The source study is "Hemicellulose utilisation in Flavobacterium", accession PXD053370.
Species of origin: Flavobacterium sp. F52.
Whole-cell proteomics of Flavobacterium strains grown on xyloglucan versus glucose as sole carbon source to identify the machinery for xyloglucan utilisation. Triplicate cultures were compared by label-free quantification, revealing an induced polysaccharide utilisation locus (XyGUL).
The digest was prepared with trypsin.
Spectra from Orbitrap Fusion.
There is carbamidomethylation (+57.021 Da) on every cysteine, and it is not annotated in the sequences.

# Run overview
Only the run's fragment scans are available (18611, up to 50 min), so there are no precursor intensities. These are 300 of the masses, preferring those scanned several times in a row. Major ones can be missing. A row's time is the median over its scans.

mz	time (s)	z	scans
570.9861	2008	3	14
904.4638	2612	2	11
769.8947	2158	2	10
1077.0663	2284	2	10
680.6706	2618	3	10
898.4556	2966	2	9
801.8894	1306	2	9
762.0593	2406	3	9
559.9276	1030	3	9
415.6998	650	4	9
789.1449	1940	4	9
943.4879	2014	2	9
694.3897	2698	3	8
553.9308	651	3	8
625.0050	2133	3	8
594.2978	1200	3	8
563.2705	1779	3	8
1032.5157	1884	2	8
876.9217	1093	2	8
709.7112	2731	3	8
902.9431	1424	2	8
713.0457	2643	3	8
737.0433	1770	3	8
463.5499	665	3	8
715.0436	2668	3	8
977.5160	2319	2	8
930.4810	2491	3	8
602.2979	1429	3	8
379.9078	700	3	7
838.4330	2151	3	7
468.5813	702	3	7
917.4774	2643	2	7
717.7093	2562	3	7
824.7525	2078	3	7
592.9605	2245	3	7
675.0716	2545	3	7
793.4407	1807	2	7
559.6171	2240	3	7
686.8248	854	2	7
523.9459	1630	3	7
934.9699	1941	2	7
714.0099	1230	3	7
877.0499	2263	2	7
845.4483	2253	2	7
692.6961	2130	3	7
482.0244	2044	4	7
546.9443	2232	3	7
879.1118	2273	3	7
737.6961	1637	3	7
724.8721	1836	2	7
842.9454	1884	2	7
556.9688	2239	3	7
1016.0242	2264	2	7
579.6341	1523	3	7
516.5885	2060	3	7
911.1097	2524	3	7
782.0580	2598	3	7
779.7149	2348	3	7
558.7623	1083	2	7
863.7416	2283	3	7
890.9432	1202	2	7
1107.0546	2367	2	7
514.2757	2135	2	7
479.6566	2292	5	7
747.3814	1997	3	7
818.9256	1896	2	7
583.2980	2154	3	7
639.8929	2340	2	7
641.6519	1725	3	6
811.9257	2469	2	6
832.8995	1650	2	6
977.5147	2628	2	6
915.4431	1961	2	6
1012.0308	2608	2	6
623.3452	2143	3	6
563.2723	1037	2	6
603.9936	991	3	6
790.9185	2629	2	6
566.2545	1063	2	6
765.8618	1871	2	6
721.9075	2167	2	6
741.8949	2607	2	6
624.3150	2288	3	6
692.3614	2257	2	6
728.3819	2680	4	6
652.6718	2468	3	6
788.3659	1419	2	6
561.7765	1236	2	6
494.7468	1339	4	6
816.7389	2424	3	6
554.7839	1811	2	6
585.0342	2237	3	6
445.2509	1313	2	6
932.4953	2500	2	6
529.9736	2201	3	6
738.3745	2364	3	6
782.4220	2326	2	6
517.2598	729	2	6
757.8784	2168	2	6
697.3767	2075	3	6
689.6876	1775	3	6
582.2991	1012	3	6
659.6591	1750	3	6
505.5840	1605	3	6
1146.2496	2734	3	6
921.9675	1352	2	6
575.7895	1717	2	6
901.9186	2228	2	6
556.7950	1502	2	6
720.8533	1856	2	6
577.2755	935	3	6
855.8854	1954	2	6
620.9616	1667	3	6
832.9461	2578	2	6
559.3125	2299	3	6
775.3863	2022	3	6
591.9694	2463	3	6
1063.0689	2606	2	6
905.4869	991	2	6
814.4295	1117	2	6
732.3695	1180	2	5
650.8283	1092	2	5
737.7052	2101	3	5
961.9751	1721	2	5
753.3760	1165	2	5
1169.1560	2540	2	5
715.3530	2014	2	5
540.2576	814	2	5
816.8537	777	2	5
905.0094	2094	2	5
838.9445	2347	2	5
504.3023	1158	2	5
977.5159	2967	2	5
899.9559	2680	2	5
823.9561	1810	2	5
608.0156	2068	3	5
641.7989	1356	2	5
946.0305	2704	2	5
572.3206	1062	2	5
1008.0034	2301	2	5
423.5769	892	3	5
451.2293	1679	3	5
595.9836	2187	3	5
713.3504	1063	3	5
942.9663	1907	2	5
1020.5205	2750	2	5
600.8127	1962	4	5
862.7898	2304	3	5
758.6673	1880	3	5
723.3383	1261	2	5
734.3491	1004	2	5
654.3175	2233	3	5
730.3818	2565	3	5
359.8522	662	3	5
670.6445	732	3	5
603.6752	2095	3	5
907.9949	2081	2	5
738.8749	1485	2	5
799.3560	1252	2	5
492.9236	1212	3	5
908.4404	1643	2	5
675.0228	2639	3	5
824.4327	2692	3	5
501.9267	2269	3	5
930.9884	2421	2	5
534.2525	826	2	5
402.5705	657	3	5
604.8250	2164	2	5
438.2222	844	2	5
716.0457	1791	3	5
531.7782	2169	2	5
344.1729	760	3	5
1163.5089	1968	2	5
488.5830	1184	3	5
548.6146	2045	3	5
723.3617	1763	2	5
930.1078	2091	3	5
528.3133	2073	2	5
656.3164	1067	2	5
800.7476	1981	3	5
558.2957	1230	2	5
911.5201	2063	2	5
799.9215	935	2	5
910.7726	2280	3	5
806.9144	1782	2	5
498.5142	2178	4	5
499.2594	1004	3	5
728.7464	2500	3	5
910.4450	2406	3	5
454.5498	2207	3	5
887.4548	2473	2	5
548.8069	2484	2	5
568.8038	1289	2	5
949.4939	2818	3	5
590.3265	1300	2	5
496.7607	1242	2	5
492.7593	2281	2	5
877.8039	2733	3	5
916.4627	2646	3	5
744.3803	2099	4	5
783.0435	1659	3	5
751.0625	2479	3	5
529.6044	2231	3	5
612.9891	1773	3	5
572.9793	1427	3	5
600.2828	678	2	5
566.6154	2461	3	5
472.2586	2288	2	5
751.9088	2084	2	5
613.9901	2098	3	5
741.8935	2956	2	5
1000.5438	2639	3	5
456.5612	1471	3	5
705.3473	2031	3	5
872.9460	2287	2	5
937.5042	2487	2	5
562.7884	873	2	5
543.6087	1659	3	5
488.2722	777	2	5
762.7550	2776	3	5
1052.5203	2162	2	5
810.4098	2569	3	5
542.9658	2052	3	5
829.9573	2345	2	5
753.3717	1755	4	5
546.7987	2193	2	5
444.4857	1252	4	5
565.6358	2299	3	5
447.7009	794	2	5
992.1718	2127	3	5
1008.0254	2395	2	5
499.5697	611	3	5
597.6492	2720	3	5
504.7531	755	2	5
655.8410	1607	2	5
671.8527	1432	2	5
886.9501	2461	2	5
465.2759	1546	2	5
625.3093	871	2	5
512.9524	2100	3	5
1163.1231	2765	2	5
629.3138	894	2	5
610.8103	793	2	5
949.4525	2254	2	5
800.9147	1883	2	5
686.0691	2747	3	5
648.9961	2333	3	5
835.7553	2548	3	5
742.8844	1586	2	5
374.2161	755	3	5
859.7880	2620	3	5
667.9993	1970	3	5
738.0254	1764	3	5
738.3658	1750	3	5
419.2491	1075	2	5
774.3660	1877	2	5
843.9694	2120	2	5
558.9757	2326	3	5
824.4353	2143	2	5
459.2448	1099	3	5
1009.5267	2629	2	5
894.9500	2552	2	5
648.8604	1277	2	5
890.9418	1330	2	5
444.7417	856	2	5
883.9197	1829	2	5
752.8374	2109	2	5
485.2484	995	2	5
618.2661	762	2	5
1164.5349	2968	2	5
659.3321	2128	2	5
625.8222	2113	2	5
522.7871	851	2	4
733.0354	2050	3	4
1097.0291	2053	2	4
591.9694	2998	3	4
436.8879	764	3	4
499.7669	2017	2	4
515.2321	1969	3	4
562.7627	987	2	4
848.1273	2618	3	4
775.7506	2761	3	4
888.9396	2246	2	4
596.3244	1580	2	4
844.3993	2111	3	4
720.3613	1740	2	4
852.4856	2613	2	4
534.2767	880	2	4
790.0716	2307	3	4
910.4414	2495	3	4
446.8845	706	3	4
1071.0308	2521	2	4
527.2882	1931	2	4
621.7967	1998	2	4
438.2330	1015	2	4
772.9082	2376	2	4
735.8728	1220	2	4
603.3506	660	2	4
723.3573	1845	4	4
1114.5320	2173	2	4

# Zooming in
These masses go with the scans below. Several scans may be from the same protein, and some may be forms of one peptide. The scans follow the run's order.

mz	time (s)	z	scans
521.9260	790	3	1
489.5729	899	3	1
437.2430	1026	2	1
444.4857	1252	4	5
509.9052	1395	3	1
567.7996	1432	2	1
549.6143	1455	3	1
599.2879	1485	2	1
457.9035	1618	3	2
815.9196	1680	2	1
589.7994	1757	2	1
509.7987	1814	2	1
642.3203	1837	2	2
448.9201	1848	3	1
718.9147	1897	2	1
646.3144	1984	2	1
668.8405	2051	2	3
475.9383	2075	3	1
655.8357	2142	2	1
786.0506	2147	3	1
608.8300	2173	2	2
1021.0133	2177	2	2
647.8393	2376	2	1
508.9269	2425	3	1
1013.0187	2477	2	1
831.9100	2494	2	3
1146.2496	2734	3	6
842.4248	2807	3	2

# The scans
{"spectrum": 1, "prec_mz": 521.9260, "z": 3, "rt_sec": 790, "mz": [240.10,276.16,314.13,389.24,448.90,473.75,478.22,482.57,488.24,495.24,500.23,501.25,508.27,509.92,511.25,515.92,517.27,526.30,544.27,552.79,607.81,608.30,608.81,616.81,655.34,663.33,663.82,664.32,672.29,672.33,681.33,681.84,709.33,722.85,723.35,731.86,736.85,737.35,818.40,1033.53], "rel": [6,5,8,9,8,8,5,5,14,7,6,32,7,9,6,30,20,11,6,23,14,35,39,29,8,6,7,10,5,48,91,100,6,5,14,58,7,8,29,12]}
Fragment matches:
276.16  y2+ +EK
389.24  y3+ +L
526.30  y4+ +H
655.34  y5+ +E
818.40  y6+ +Y
473.75  y7++ +K
1033.53  y8+ +S
517.27  y8++
552.79  y9++ +A
616.81  y10++ +Q
681.33  y11++ +E
731.86  y12++ +T
488.24  y12+++
709.33  b12++
508.27  y8-H2O++
544.27  y9-NH3++
607.81  y10-H2O++
608.30  y10-NH3++
672.33  y11-H2O++
722.85  y12-H2O++
723.35  y12-NH3++
314.13  b3-H2O+
515.92  parent-H2O+++
608.81  y10-NH3++ isotope
681.84  y11++ isotope
Possible peptides:
1. TTEQASKYEHLEK | 99%
Source protein: N-acetylmuramic acid 6-phosphate etherase (murQ_1, A0AAC9GGH4, Flavobacterium anhuiense)

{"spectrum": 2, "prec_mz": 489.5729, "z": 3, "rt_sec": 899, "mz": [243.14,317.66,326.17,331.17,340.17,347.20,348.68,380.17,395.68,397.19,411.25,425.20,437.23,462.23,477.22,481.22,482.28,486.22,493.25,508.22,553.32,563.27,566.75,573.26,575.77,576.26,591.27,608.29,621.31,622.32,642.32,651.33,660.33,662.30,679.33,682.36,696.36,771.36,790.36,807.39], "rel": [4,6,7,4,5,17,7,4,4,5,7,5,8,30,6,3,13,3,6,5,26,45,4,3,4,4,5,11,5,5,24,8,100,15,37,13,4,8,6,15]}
Fragment matches:
347.20  y3+ +TAR
462.23  y4+ +D
563.27  y5+ +T
660.33  y6+ +P
437.23  b3+ +WLH
608.29  b5+ +NG
679.33  b6+ +A
340.17  b6++
807.39  b7+ +Q
642.32  y6-H2O+
771.36  y7-NH3+
591.27  b5-NH3+
662.30  b6-NH3+
790.36  b7-NH3+
395.68  b7-NH3++
651.33  a6+
380.17  int(HNGA)
486.22  int(PTDTA)
Possible peptides:
1. WLHNGAQPTDTAR | 99%
Source protein: Small ribosomal subunit protein bS16 (rpsP, A0A1G5BCA0, Flavobacterium anhuiense)

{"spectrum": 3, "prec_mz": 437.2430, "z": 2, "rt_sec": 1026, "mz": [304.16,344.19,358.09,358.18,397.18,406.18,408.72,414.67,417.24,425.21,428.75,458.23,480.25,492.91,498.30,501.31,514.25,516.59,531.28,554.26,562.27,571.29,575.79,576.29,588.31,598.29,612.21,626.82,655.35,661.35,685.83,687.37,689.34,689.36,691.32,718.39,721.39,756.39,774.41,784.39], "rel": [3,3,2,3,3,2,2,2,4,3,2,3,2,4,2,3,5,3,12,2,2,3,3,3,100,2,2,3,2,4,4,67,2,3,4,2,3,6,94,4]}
Fragment matches:
304.16  y2+ +ER
417.24  y3+ +I
531.28  y4+ +N
588.31  y5+ +G
687.37  y6+ +V
344.19  y6++
774.41  y7+ +S
514.25  y4-NH3+
571.29  y5-NH3+
756.39  y7-H2O+
Possible peptides:
1. VSVGNIER | 99%
Source protein: TonB-dependent receptor (NU08_4355, A0A444VSI5, Flavobacterium anhuiense)

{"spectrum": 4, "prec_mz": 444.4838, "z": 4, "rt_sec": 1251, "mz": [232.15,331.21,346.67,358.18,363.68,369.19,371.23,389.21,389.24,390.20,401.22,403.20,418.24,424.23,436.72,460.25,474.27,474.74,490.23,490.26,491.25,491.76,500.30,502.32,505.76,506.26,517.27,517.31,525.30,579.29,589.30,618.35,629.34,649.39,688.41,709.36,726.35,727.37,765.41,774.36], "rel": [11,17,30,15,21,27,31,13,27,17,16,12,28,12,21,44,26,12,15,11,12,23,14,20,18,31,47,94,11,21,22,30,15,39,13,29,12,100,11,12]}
Fragment matches:
418.24  y3+ +DRK
517.31  y4+ +V
618.35  y5+ +T
765.41  y6+ +F
490.23  b4+
589.30  b5+ +V
726.35  b6+ +H
363.68  b6++
505.76  b9++ +AVN
579.29  b10++ +F
401.22  y3-NH3+
358.18  b3-NH3+
525.30  b5-CH4SO+
Possible peptides:
1. M[+15.9949]KVDVHAVNFTVDRK | 99%
Source protein: Sigma 54 modulation protein/ribosomal protein S30EA (yvyD, A0A1G5KGU1, Flavobacterium anhuiense)

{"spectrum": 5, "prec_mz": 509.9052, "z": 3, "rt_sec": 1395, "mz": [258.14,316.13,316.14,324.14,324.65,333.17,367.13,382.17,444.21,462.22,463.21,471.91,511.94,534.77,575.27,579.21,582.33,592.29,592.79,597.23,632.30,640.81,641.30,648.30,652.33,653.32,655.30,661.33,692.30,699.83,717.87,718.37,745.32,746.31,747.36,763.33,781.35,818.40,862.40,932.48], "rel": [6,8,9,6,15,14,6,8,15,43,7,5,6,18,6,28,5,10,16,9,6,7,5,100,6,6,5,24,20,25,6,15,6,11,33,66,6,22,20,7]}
Fragment matches:
333.17  y3+ +GEK
462.22  y4+ +E
648.30  y5+ +W
324.65  y5++
747.36  y6+ +V
818.40  y7+ +A
534.77  y9++ +HI
592.29  y10++ +D
699.83  y12++ +TN
597.23  b5+
781.35  b7+ +IA
258.14  y2-H2O+
444.21  y4-H2O+
316.14  y5-NH3++
579.21  b5-H2O+
692.30  b6-H2O+
763.33  b7-H2O+
382.17  b7-H2O++
862.40  b8-H2O+
367.13  int(NDH)
Possible peptides:
1. ETNDHIAVWEGEK | 99%

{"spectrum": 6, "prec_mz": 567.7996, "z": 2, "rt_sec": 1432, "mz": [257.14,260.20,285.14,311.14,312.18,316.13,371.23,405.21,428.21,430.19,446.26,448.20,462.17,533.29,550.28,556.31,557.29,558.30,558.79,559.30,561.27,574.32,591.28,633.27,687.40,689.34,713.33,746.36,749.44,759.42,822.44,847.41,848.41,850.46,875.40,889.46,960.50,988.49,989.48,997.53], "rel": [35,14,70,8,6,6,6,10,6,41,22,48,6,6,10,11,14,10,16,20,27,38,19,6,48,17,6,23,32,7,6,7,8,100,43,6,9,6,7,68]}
Fragment matches:
260.20  y2+ +LK
446.26  y4+ +GE
574.32  y5+ +Q
687.40  y6+ +I
850.46  y7+ +Y
997.53  y8+ +F
285.14  b2+ +HF
448.20  b3+ +Y
561.27  b4+ +I
689.34  b5+ +Q
746.36  b6+ +G
875.40  b7+ +E
988.49  b8+ +L
371.23  y3-H2O+
556.31  y5-H2O+
557.29  y5-NH3+
430.19  b3-H2O+
257.14  a2+
533.29  a4+
847.41  a7+
960.50  a8+
558.79  parent-H2O++
311.14  int(FY)
428.21  int(IQGE)
Possible peptides:
1. HFYIQGELK | 99%
Source protein: a variant or close relative of Putative outermembrane protein (NU08_4469, A0A444VSC7, Flavobacterium anhuiense)

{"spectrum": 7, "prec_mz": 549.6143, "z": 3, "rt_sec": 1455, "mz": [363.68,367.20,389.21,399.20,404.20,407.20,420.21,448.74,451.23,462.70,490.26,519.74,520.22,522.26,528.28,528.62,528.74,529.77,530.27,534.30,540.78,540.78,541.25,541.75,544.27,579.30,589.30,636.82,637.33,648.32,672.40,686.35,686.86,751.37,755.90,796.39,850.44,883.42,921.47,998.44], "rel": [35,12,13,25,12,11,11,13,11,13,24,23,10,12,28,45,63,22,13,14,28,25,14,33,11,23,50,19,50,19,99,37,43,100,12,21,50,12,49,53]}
Against scan 4, this peptide measures about 128.09 Da lighter. Shared peaks include that scan's b5+ and b6++. Moved by the same mass: scan 4's y4+ to 389.21 (y3+ here), y5+ to 490.26 (y4+ here), y6+ to 637.33 (y5+ here).
Fragment matches:
389.21  y3+ +VDR
490.26  y4+ +T
637.33  y5+ +F
751.37  y6+ +N
850.44  y7+ +V
921.47  y8+ +A
529.77  y9++ +H
636.82  y11++ +DV
686.35  y12++ +V
589.30  b5+
363.68  b6++ +H
399.20  b7++ +A
448.74  b8++ +V
528.28  parent-CH4SO+++
451.23  int(VDVH)
528.62  parent-CH4SO+++ isotope
686.86  y12++ isotope
Possible peptides:
1. M[+15.9949]KVDVHAVNFTVDR | 99%
Source protein: Sigma 54 modulation protein/ribosomal protein S30EA (yvyD, A0A1G5KGU1, Flavobacterium anhuiense)

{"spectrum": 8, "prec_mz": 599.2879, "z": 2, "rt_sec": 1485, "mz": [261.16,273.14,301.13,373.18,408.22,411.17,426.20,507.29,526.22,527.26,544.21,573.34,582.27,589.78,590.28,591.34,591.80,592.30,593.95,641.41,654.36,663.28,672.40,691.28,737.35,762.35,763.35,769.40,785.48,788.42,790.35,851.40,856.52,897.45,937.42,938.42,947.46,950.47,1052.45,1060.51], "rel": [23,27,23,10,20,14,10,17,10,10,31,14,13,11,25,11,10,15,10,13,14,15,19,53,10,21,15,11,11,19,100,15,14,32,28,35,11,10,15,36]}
Fragment matches:
261.16  y2+ +NK
408.22  y3+ +F
507.29  y4+ +V
654.36  y5+ +F
769.40  y6+ +D
897.45  y7+ +Q
1060.51  y8+ +Y
301.13  b2+ +HY
544.21  b4+ +QD
691.28  b5+ +F
790.35  b6+ +V
937.42  b7+ +F
411.17  b3-H2O+
273.14  a2+
663.28  a5+
762.35  a6+
590.28  parent-H2O++
Possible peptides:
1. HYQDFVFNK | 99%
Source protein: Leucine-responsive regulatory protein (lrp_3, A0AAC9GIU9, Flavobacterium anhuiense)

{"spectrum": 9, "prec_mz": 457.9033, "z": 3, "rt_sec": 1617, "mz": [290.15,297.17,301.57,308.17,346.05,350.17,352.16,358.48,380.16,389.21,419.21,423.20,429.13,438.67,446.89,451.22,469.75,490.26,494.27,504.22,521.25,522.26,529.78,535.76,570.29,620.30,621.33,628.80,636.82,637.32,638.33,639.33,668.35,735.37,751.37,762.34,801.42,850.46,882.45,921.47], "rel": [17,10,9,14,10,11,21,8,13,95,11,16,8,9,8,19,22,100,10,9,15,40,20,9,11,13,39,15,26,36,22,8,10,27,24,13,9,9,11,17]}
Relative to scan 7, the neutral mass is about 275.13 Da lighter. The peaks in common include scan 7's y3+, y4+, y5+, y6+, y8+, y9++ and y11++.
Fragment matches:
290.15  y2+ +DR
389.21  y3+ +V
490.26  y4+ +T
637.32  y5+ +F
751.37  y6+ +N
921.47  y8+ +AV
529.78  y9++ +H
636.82  y11++ +DV
451.22  b4+
522.26  b5+ +A
621.33  b6+ +V
735.37  b7+ +N
882.45  b8+ +F
620.30  y5-NH3+
521.25  y9-NH3++
570.29  y10-H2O++
494.27  a5+
308.17  int(VHA)
352.16  int(DVH)
423.20  int(DVHA)
Possible peptides:
1. VDVHAVNFTVDR | 99%
Source protein: Sigma 54 modulation protein/ribosomal protein S30EA (yvyD, A0A1G5KGU1, Flavobacterium anhuiense)

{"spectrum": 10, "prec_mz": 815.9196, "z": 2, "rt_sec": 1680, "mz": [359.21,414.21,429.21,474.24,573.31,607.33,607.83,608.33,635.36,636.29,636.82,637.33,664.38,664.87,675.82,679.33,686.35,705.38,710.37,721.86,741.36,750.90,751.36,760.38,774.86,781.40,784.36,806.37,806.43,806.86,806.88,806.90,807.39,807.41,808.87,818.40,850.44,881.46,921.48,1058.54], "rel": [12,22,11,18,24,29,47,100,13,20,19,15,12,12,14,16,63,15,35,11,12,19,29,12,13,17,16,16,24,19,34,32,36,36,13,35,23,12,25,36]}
Relative to scan 7, this peptide measures about 16.00 Da lighter. Recurring here: that scan's y5+, y6+, y7+, y8+, y11++ and y12++. Moved by the same mass: that scan's b5+ to 573.31.
Fragment matches:
637.33  y5+
751.36  y6+ +N
850.44  y7+ +V
921.48  y8+ +A
1058.54  y9+ +H
636.82  y11++ +DV
686.35  y12++ +V
359.21  b3+ +MKV
474.24  b4+ +D
573.31  b5+ +V
710.37  b6+ +H
781.40  b7+ +A
807.41  parent-NH3++
Possible peptides:
1. MKVDVHAVNFTVDR | 99%
Source protein: Sigma 54 modulation protein/ribosomal protein S30EA (yvyD, A0A1G5KGU1, Flavobacterium anhuiense)

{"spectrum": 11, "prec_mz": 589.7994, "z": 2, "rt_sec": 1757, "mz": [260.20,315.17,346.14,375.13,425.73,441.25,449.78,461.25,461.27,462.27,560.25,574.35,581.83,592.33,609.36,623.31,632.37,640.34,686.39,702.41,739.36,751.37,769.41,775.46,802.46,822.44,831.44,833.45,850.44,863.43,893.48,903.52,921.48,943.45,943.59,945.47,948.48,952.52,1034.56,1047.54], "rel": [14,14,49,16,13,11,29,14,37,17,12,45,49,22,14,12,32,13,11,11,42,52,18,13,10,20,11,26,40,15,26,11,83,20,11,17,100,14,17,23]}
Fragment matches:
260.20  y2+ +IK
461.27  y4+ +SN
574.35  y5+ +L
702.41  y6+ +Q
833.45  y7+ +M
948.48  y8+ +D
1047.54  y9+ +V
346.14  b3+ +MVD
315.17  int(LSN)
375.13  int(DMQ)
Possible peptides:
1. MVDMQLSNIK | 99%
Source protein: N-acetylmuramic acid 6-phosphate etherase (murQ_1, A0AAC9GGH4, Flavobacterium anhuiense)

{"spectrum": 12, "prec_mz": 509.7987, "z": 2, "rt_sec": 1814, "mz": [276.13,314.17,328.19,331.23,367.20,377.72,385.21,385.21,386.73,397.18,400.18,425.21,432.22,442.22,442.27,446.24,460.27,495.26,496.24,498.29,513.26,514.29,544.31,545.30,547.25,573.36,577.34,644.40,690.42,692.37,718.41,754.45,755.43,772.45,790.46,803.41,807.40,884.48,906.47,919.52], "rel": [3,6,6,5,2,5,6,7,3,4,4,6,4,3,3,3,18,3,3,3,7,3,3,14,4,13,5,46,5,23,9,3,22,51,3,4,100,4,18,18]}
Fragment matches:
331.23  y3+ +AIK
460.27  y4+ +E
573.36  y5+ +I
644.40  y6+ +A
772.45  y7+ +Q
386.73  y7++
919.52  y8+ +F
446.24  b4+
442.27  y4-H2O+
754.45  y7-H2O+
755.43  y7-NH3+
377.72  y7-H2O++
276.13  int(FQ)
314.17  int(AIE)
385.21  int(AIEA)
Possible peptides:
1. VFQAIEAIK | 99%
Source protein: argininosuccinate synthase (argG, A0AAC9D402, Flavobacterium anhuiense)
Probably co-isolated: LVDFIQER (2+, m/z 510.27): b3+ 328.19, y4+ 545.30, y5+ 692.37, y6+ 807.40, y7+ 906.47

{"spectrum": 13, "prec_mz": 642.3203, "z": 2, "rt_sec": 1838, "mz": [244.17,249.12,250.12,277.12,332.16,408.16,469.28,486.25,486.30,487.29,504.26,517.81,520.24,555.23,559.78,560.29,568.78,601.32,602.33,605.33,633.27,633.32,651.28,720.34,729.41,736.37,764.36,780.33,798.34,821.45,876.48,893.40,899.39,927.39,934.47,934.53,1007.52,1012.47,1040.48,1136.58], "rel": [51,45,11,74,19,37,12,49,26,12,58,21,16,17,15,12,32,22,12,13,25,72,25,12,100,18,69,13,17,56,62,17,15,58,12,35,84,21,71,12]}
Fragment matches:
244.17  y2+ +PK
601.32  y5+ +DEI
729.41  y6+ +K
876.48  y7+ +F
1007.52  y8+ +M
504.26  y8++
1136.58  y9+ +E
568.78  y9++
277.12  b2+ +FE
408.16  b3+ +M
555.23  b4+ +F
798.34  b6+ +KD
927.39  b7+ +E
1040.48  b8+ +I
559.78  y9-H2O++
780.33  b6-H2O+
249.12  a2+
1012.47  a8+
633.32  parent-H2O++
486.25  int(KDEI)
520.24  int(FKDE)
Possible peptides:
1. FEMFKDEIPK | 99%
Source protein: Universal stress protein family protein (BB050_03388, A0AAC9D4N4, Flavobacterium anhuiense)

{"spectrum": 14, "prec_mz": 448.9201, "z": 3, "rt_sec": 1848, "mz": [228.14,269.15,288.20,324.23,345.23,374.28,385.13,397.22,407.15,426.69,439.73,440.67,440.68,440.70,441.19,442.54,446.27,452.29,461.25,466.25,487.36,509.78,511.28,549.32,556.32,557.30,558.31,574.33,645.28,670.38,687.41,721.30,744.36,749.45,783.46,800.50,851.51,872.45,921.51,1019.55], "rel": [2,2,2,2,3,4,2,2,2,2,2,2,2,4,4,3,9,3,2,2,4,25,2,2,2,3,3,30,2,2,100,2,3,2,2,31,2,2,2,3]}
Fragment matches:
374.28  y3+ +VKK
487.36  y4+ +L
749.45  y6+ +DF
921.51  y8+ +GD
461.25  y8++
509.78  y9++ +P
Possible peptides:
1. INVPGDDFLVKK | 90%
Source protein: Sigma 54 modulation protein/ribosomal protein S30EA (yvyD, A0A1G5KGU1, Flavobacterium anhuiense)

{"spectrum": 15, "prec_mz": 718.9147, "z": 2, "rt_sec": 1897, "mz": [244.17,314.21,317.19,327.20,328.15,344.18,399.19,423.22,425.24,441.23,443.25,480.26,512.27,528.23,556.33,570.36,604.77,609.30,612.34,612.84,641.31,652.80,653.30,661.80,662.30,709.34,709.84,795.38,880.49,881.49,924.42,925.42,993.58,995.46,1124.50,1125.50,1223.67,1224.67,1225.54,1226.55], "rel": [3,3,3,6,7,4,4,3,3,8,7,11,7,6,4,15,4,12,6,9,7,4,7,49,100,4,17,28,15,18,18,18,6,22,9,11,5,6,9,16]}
Fragment matches: -
Possible peptides: unknown

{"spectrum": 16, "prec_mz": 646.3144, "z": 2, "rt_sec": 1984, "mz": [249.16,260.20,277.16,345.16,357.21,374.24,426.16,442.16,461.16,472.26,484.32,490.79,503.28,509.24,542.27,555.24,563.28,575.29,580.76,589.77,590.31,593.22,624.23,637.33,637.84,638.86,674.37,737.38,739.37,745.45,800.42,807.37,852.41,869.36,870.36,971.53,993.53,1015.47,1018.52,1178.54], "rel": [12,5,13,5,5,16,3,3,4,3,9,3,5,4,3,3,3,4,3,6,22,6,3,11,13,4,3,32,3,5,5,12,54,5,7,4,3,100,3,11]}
Fragment matches:
260.20  y2+ +LK
374.24  y3+ +N
503.28  y4+ +E
590.31  y5+ +S
737.38  y6+ +F
852.41  y7+ +D
1015.47  y8+ +Y
1178.54  y9+ +Y
589.77  y9++
277.16  b2+ +IY
555.24  b4+ +YD
357.21  y3-NH3+
580.76  y9-H2O++
249.16  a2+
426.16  int(YDF)
Possible peptides:
1. IYYDFSENLK | 99%
Source protein: TonB-dependent receptor (NU08_4355, A0A444VSI5, Flavobacterium anhuiense)

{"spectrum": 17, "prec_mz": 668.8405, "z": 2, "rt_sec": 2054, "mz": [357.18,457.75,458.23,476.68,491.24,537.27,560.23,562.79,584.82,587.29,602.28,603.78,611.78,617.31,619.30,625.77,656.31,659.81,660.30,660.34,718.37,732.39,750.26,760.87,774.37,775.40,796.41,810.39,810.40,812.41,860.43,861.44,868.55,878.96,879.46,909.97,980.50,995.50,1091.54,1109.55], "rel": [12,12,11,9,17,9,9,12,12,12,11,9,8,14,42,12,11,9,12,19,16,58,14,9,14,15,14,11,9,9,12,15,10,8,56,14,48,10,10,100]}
Fragment matches:
491.24  y4+
619.30  y5+ +Q
732.39  y6+ +L
879.46  y7+ +F
980.50  y8+ +T
1109.55  y9+ +E
357.18  b3+ +NIE
458.23  b4+ +T
718.37  b6+ +FL
602.28  y5-NH3+
861.44  y7-H2O+
1091.54  y9-H2O+
587.29  b5-H2O+
Possible peptides:
1. NIETFLQDTQK | 99%
Source protein: argininosuccinate synthase (argG, A0AAC9D402, Flavobacterium anhuiense)

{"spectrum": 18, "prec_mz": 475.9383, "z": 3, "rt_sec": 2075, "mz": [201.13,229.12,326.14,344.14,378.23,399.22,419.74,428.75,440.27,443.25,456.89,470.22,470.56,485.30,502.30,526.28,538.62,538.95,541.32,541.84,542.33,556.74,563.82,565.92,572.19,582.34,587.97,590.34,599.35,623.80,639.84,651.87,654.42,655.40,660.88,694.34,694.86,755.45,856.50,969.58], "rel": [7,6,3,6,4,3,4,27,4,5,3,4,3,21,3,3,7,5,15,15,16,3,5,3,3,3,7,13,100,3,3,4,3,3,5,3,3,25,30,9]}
Fragment matches:
440.27  y3+ +HKR
541.32  y4+ +T
755.45  y6+ +TI
378.23  y6++
856.50  y7+ +T
428.75  y7++
969.58  y8+ +L
485.30  y8++
541.84  y9++ +I
599.35  y10++ +D
229.12  b2+ +DI
344.14  b3+ +D
419.74  y7-H2O++
590.34  y10-H2O++
201.13  a2+
443.25  int(DILT)
542.33  y9++ isotope
Possible peptides:
1. DIDILTTITHKR | 99%
Source protein: Universal stress protein family protein (BB050_03388, A0AAC9D4N4, Flavobacterium anhuiense)

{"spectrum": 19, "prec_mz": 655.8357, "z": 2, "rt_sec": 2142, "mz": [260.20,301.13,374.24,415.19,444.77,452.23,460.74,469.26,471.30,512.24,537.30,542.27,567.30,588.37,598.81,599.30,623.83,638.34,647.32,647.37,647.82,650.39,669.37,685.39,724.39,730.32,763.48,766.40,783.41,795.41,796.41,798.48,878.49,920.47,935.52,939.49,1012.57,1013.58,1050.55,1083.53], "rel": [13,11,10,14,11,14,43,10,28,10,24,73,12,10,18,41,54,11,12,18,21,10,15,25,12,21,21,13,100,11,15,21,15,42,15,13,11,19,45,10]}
Fragment matches:
374.24  y3+ +NLK
537.30  y4+ +Y
650.39  y5+ +I
763.48  y6+ +L
878.49  y7+ +D
935.52  y8+ +G
1050.55  y9+ +D
599.30  y10++ +M[+15.9949]
567.30  y10-CH4SO++
647.32  parent-NH3++
Possible peptides:
1. LM[+15.9949]DGDLIYNLK | 99%
Source protein: Universal stress protein family protein (BB050_03388, A0AAC9D4N4, Flavobacterium anhuiense)

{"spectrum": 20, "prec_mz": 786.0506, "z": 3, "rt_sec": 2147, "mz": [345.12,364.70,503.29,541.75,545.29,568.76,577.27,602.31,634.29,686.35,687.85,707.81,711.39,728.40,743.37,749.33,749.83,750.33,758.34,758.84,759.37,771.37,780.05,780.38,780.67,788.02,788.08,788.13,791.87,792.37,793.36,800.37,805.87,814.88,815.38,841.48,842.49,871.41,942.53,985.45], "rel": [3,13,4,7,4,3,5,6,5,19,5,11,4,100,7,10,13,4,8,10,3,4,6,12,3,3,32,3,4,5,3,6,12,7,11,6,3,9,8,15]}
Fragment matches:
503.29  y4+
728.40  y6+ +PQ
364.70  y6++
841.48  y7+ +I
942.53  y8+ +T
545.29  y9++ +M[+15.9949]
602.31  y10++ +N
686.35  y12++ +PA
743.37  y13++ +N
871.41  b7+
985.45  b8+ +N
541.75  b9++ +P
577.27  b10++ +A
634.29  b11++ +N
707.81  b12++ +M[+15.9949]
814.88  b14++ +TI
568.76  b10-NH3++
749.33  b13-H2O++
749.83  b13-NH3++
805.87  b14-H2O++
780.05  parent-H2O+++
780.38  parent-NH3+++
815.38  b14++ isotope
Possible peptides:
1. GWHVDYINPANM[+15.9949]TIPQTNLR | 99%
Source protein: Putative outermembrane protein (NU08_4469, A0A444VSC7, Flavobacterium anhuiense)

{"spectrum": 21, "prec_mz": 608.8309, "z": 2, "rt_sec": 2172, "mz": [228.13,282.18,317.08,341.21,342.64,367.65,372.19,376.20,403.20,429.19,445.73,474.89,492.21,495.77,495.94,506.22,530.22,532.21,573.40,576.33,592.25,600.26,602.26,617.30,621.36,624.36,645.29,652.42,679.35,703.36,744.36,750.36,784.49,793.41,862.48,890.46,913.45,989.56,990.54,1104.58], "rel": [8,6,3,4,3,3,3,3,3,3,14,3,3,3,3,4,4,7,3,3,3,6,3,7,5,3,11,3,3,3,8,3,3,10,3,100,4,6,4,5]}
Relative to scan 14, the neutral mass is about 128.09 Da lighter. Shifted by that mass, divided by the ion's charge: that scan's y6+ to 621.36 (y5+ here), y8+ to 793.41 (y7+ here), y9++ to 445.73 (y8++ here).
Fragment matches:
621.36  y5+
793.41  y7+ +GD
890.46  y8+ +P
445.73  y8++
228.13  b2+ +IN
532.21  int(PGDDF)
645.29  int(PGDDFL)
Possible peptides:
1. INVPGDDFLVK | 90%
Source protein: Sigma 54 modulation protein/ribosomal protein S30EA (yvyD, A0A1G5KGU1, Flavobacterium anhuiense)

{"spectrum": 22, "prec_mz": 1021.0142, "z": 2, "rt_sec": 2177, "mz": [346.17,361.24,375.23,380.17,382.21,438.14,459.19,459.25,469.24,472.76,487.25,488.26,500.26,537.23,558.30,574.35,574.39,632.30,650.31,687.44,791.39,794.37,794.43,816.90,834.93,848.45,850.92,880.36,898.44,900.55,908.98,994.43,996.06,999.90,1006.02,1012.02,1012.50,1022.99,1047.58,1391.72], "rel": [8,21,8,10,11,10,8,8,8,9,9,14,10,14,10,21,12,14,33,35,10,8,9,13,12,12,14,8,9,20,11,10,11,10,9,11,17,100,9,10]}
Fragment matches:
361.24  y3+ +ITK
574.35  y5+ +NV
687.44  y6+ +I
900.55  y9+ +GGV
1047.58  y10+ +M[+15.9949]
1391.72  y14+
487.25  b6+
650.31  b7+ +Y
794.37  b9+ +GS
994.43  b11+ +EA
469.24  b6-H2O+
632.30  b7-H2O+
459.25  a6+
1012.02  parent-H2O++
1012.50  parent-NH3++
Possible peptides:
1. GASSALYGSEAM[+15.9949]GGVINVITK | 90%
Source protein: TonB-dependent receptor (NU08_4355, A0A444VSI5, Flavobacterium anhuiense)

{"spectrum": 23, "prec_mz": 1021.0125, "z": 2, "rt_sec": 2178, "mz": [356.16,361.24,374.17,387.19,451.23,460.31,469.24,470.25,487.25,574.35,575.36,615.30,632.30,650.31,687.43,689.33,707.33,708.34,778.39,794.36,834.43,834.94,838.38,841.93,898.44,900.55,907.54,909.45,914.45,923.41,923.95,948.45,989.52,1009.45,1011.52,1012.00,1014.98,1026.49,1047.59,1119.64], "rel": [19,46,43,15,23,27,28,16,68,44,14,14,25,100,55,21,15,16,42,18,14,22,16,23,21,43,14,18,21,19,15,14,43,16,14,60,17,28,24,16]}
Same precursor as scan 22 and at about the same time. Recurring here: scan 22's b6+, b7+, b9+, y3+, y5+, y6+, y9+ and y10+.
Fragment matches:
361.24  y3+ +ITK
460.31  y4+ +V
574.35  y5+ +N
687.43  y6+ +I
900.55  y9+ +GGV
1047.59  y10+ +M[+15.9949]
834.43  y16++
374.17  b5+
487.25  b6+ +L
650.31  b7+ +Y
707.33  b8+ +G
794.36  b9+ +S
923.41  b10+ +E
356.16  b5-H2O+
469.24  b6-H2O+
632.30  b7-H2O+
689.33  b8-H2O+
1012.00  parent-H2O++
Possible peptides:
1. GASSALYGSEAM[+15.9949]GGVINVITK | 99%
Source protein: TonB-dependent receptor (NU08_4355, A0A444VSI5, Flavobacterium anhuiense)

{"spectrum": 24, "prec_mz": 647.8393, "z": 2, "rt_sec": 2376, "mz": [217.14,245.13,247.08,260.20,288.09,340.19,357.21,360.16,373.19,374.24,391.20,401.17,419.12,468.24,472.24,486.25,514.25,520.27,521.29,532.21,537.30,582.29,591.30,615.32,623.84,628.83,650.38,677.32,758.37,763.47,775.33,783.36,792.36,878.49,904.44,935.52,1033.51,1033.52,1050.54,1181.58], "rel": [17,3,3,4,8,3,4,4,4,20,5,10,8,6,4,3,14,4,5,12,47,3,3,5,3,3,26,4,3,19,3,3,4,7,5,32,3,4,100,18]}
Relative to scan 19, this peptide measures about 15.99 Da lighter. Recurring here: scan 19's y3+, y4+, y5+, y6+, y7+, y8+ and y9+. Moved by the same mass, divided by the ion's charge: that scan's y10++ to 591.30.
Fragment matches:
260.20  y2+ +LK
374.24  y3+ +N
537.30  y4+ +Y
650.38  y5+ +I
763.47  y6+ +L
878.49  y7+ +D
935.52  y8+ +G
1050.54  y9+ +D
1181.58  y10+ +M
591.30  y10++
245.13  b2+ +LM
360.16  b3+ +D
532.21  b5+ +GD
758.37  b7+ +LI
357.21  y3-NH3+
520.27  y4-NH3+
1033.52  y9-NH3+
582.29  y10-H2O++
217.14  a2+
391.20  int(IYN)
401.17  int(DGDL)
419.12  int(MDGD)
Possible peptides:
1. LMDGDLIYNLK | 99%
Source protein: Universal stress protein family protein (BB050_03388, A0AAC9D4N4, Flavobacterium anhuiense)

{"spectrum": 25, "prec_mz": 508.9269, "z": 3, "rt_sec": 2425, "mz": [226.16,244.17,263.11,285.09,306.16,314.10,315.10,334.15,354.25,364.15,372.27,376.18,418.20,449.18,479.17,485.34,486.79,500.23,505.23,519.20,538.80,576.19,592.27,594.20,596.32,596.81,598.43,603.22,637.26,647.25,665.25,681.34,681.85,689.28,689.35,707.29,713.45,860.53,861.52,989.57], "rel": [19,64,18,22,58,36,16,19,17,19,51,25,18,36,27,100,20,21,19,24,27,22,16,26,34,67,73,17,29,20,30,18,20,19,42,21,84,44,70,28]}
Fragment matches:
244.17  y2+ +PK
485.34  y4+ +LK
598.43  y5+ +I
713.45  y6+ +D
860.53  y7+ +F
989.57  y8+ +E
538.80  y9++ +S
596.32  y10++ +D
689.35  y11++ +W
334.15  b2+ +FW
449.18  b3+ +D
665.25  b5+ +SE
354.25  y3-H2O+
647.25  b5-H2O+
306.16  a2+
637.26  a5+
364.15  int(SEF)
376.18  int(FDI)
479.17  int(DSEF)
505.23  int(EFDI)
Possible peptides:
1. FWDSEFDILKPK | 99%
Source protein: Transcriptional regulator (NU08_1250, A0A444W109, Flavobacterium anhuiense)

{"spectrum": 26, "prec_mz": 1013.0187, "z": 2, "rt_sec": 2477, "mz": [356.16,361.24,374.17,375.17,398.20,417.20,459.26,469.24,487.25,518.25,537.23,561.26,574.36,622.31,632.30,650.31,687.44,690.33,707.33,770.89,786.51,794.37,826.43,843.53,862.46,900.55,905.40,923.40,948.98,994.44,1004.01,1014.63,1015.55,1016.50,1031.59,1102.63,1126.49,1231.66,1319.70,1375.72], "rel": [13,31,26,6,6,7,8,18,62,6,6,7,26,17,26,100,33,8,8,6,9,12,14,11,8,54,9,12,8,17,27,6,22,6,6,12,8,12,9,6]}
Against scan 23, this peptide measures about 15.99 Da lighter. The peaks in common include scan 23's b7+, b8+, b9+, b10+, y3+, y5+, y6+ and y9+. Shifted by that mass, divided by the ion's charge: that scan's y10+ to 1031.59, y16++ to 826.43.
Fragment matches:
361.24  y3+ +ITK
574.36  y5+ +NV
687.44  y6+ +I
786.51  y7+ +V
843.53  y8+ +G
900.55  y9+ +G
1031.59  y10+ +M
1102.63  y11+ +A
1231.66  y12+ +E
1375.72  y14+ +GS
826.43  y16++ +LY
948.98  y19++ +SSA
374.17  b5+
487.25  b6+ +L
650.31  b7+ +Y
707.33  b8+ +G
794.37  b9+ +S
923.40  b10+ +E
994.44  b11+ +A
356.16  b5-H2O+
469.24  b6-H2O+
632.30  b7-H2O+
905.40  b10-H2O+
459.26  a6+
622.31  a7+
1004.01  parent-H2O++
Possible peptides:
1. GASSALYGSEAMGGVINVITK | 99%
Source protein: TonB-dependent receptor (NU08_4355, A0A444VSI5, Flavobacterium anhuiense)

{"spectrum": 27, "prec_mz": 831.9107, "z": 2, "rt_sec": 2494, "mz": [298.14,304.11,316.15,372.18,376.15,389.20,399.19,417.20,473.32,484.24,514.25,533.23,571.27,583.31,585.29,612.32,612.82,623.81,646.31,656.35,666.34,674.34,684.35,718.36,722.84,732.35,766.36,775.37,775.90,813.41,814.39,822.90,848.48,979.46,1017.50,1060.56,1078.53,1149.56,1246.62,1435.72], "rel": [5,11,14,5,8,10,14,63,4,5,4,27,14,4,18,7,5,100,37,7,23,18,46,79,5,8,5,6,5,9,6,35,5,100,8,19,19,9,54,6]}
Fragment matches:
533.23  y4+
646.31  y5+ +L
979.46  y7+ +FW
1078.53  y8+ +V
1149.56  y9+ +A
1246.62  y10+ +P
623.81  y10++
674.34  y11++ +T
775.37  y13++ +SD
316.15  b3+ +LSD
417.20  b4+ +T
514.25  b5+ +P
585.29  b6+ +A
684.35  b7+ +V
1017.50  b9+ +FW
722.84  y12-H2O++
766.36  y13-H2O++
298.14  b3-H2O+
399.19  b4-H2O+
666.34  b7-H2O+
813.41  b8-H2O+
389.20  a4+
656.35  a7+
822.90  parent-H2O++
304.11  int(SDT)
Possible peptides:
1. LSDTPAVFWLDENR | 99%

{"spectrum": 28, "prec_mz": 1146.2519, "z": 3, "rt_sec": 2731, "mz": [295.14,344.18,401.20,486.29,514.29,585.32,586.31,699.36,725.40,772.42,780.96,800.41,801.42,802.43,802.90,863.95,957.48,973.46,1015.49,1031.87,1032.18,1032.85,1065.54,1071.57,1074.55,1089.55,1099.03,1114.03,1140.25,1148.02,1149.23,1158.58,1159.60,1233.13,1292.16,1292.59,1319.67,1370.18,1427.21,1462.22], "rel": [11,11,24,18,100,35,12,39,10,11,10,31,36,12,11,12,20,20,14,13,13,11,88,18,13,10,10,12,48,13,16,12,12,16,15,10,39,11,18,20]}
Fragment matches: -
Possible peptides: no reliable match

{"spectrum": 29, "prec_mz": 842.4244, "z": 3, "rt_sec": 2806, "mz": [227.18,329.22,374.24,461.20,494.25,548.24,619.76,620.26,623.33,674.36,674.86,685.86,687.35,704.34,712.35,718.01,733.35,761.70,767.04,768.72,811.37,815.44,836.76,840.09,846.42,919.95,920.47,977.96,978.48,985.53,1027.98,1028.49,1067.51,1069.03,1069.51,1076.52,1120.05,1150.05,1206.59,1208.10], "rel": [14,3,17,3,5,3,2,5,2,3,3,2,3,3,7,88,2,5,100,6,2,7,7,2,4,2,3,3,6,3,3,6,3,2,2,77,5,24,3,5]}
Fragment matches:
815.44  y7+
674.36  y12++
846.42  y16++
919.95  y17++ +F
1027.98  y19++ +TD
1076.52  y20++ +P
718.01  y20+++
1150.05  y21++ +F
767.04  y21+++
1206.59  y22++ +L
227.18  b2+ +IL
374.24  b3+ +F
1067.51  y20-H2O++
836.76  parent-NH3+++
461.20  int(FPTD)
548.24  int(PTDFS)
674.86  y12++ isotope
1028.49  y19++ isotope
Possible peptides:
1. ILFPTDFSDAATNAFVHALEFAK | 90%
Source protein: Universal stress protein family protein (BB050_03388, A0AAC9D4N4, Flavobacterium anhuiense)

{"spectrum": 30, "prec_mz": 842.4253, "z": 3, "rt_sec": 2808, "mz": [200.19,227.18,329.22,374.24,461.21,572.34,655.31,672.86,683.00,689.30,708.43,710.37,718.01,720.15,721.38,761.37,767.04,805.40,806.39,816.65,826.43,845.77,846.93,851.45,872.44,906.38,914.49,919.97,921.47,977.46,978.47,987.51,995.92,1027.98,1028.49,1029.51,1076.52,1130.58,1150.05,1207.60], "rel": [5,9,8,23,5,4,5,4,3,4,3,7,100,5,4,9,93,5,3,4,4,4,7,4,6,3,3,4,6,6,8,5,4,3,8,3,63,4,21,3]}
The same precursor as scan 29 and at about the same time. The peaks in common include scan 29's b2+, b3+, y17++, y19++, y20++, y20+++, y21++ and y21+++.
Fragment matches:
919.97  y17++
977.46  y18++ +D
1027.98  y19++ +T
1076.52  y20++ +P
718.01  y20+++
1150.05  y21++ +F
767.04  y21+++
227.18  b2+ +IL
374.24  b3+ +F
572.34  b5+ +PT
921.47  b8+ +DFS
461.21  int(FPTD)
1028.49  y19++ isotope
Possible peptides:
1. ILFPTDFSDAATNAFVHALEFAK | 90%
Source protein: Universal stress protein family protein (BB050_03388, A0AAC9D4N4, Flavobacterium anhuiense)

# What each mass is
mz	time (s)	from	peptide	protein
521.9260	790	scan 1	TTEQASKYEHLEK	N-acetylmuramic acid 6-phosphate etherase (A0AAC9GGH4)
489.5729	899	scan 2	WLHNGAQPTDTAR	rpsP
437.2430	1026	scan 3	VSVGNIER	TonB-dependent receptor (A0A444VSI5)
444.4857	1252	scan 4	M[+15.9949]KVDVHAVNFTVDRK	yvyD
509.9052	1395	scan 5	ETNDHIAVWEGEK	-
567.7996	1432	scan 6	HFYIQGELK	a variant or close relative of Putative outermembrane protein (A0A444VSC7)
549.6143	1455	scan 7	M[+15.9949]KVDVHAVNFTVDR	yvyD
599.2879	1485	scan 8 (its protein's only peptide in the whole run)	HYQDFVFNK	Leucine-responsive regulatory protein (A0AAC9GIU9) (rests on one peptide)
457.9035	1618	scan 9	VDVHAVNFTVDR	yvyD
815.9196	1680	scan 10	MKVDVHAVNFTVDR	yvyD
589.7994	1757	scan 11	MVDMQLSNIK	N-acetylmuramic acid 6-phosphate etherase (A0AAC9GGH4)
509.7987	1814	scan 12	VFQAIEAIK	argG
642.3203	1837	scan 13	FEMFKDEIPK	Universal stress protein family protein (A0AAC9D4N4)
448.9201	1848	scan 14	INVPGDDFLVKK	yvyD
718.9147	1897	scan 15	unlabelled	-
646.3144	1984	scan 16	IYYDFSENLK	TonB-dependent receptor (A0A444VSI5)
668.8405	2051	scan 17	NIETFLQDTQK	argG
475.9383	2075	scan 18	DIDILTTITHKR	Universal stress protein family protein (A0AAC9D4N4)
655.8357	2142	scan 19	LM[+15.9949]DGDLIYNLK	Universal stress protein family protein (A0AAC9D4N4)
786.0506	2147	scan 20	GWHVDYINPANM[+15.9949]TIPQTNLR	Putative outermembrane protein (A0A444VSC7)
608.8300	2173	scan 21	INVPGDDFLVK	yvyD
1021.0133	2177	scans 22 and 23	GASSALYGSEAM[+15.9949]GGVINVITK	TonB-dependent receptor (A0A444VSI5)
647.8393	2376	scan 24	LMDGDLIYNLK	Universal stress protein family protein (A0AAC9D4N4)
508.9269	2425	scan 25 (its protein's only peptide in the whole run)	FWDSEFDILKPK	Transcriptional regulator (A0A444W109) (rests on one peptide)
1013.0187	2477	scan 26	GASSALYGSEAMGGVINVITK	TonB-dependent receptor (A0A444VSI5)
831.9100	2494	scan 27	LSDTPAVFWLDENR	-
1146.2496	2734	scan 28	unlabelled	-
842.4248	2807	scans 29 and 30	ILFPTDFSDAATNAFVHALEFAK	Universal stress protein family protein (A0AAC9D4N4)

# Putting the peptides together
- Scans 1 and 11: 2 peptides of N-acetylmuramic acid 6-phosphate etherase (murQ_1, A0AAC9GGH4, Flavobacterium anhuiense). These scans cover residues 6-18 and 222-231 of its 270 residues.
- Scans 3, 16, 22, 23 and 26: 3 peptides of TonB-dependent receptor (NU08_4355, A0A444VSI5, Flavobacterium anhuiense). These scans cover residues 124-131, 137-157 and 228-237 of its 688 residues.
- Scans 4, 7, 9, 10, 14 and 21: 5 peptides of Sigma 54 modulation protein/ribosomal protein S30EA (yvyD, A0A1G5KGU1, Flavobacterium anhuiense). These scans cover residues 1-15 and 58-69 of its 100 residues.
- Scans 6 and 20: 2 peptides of Putative outermembrane protein (NU08_4469, A0A444VSC7, Flavobacterium anhuiense) or of its close relatives.
- Scans 12 and 17: 2 peptides of argininosuccinate synthase (argG, A0AAC9D402, Flavobacterium anhuiense). These scans cover residues 96-104 and 318-328 of its 397 residues.
- Scans 13, 18, 19, 24, 29 and 30: 4 peptides of Universal stress protein family protein (BB050_03388, A0AAC9D4N4, Flavobacterium anhuiense). These scans cover residues 4-26, 64-73, 92-102 and 237-248 of its 277 residues.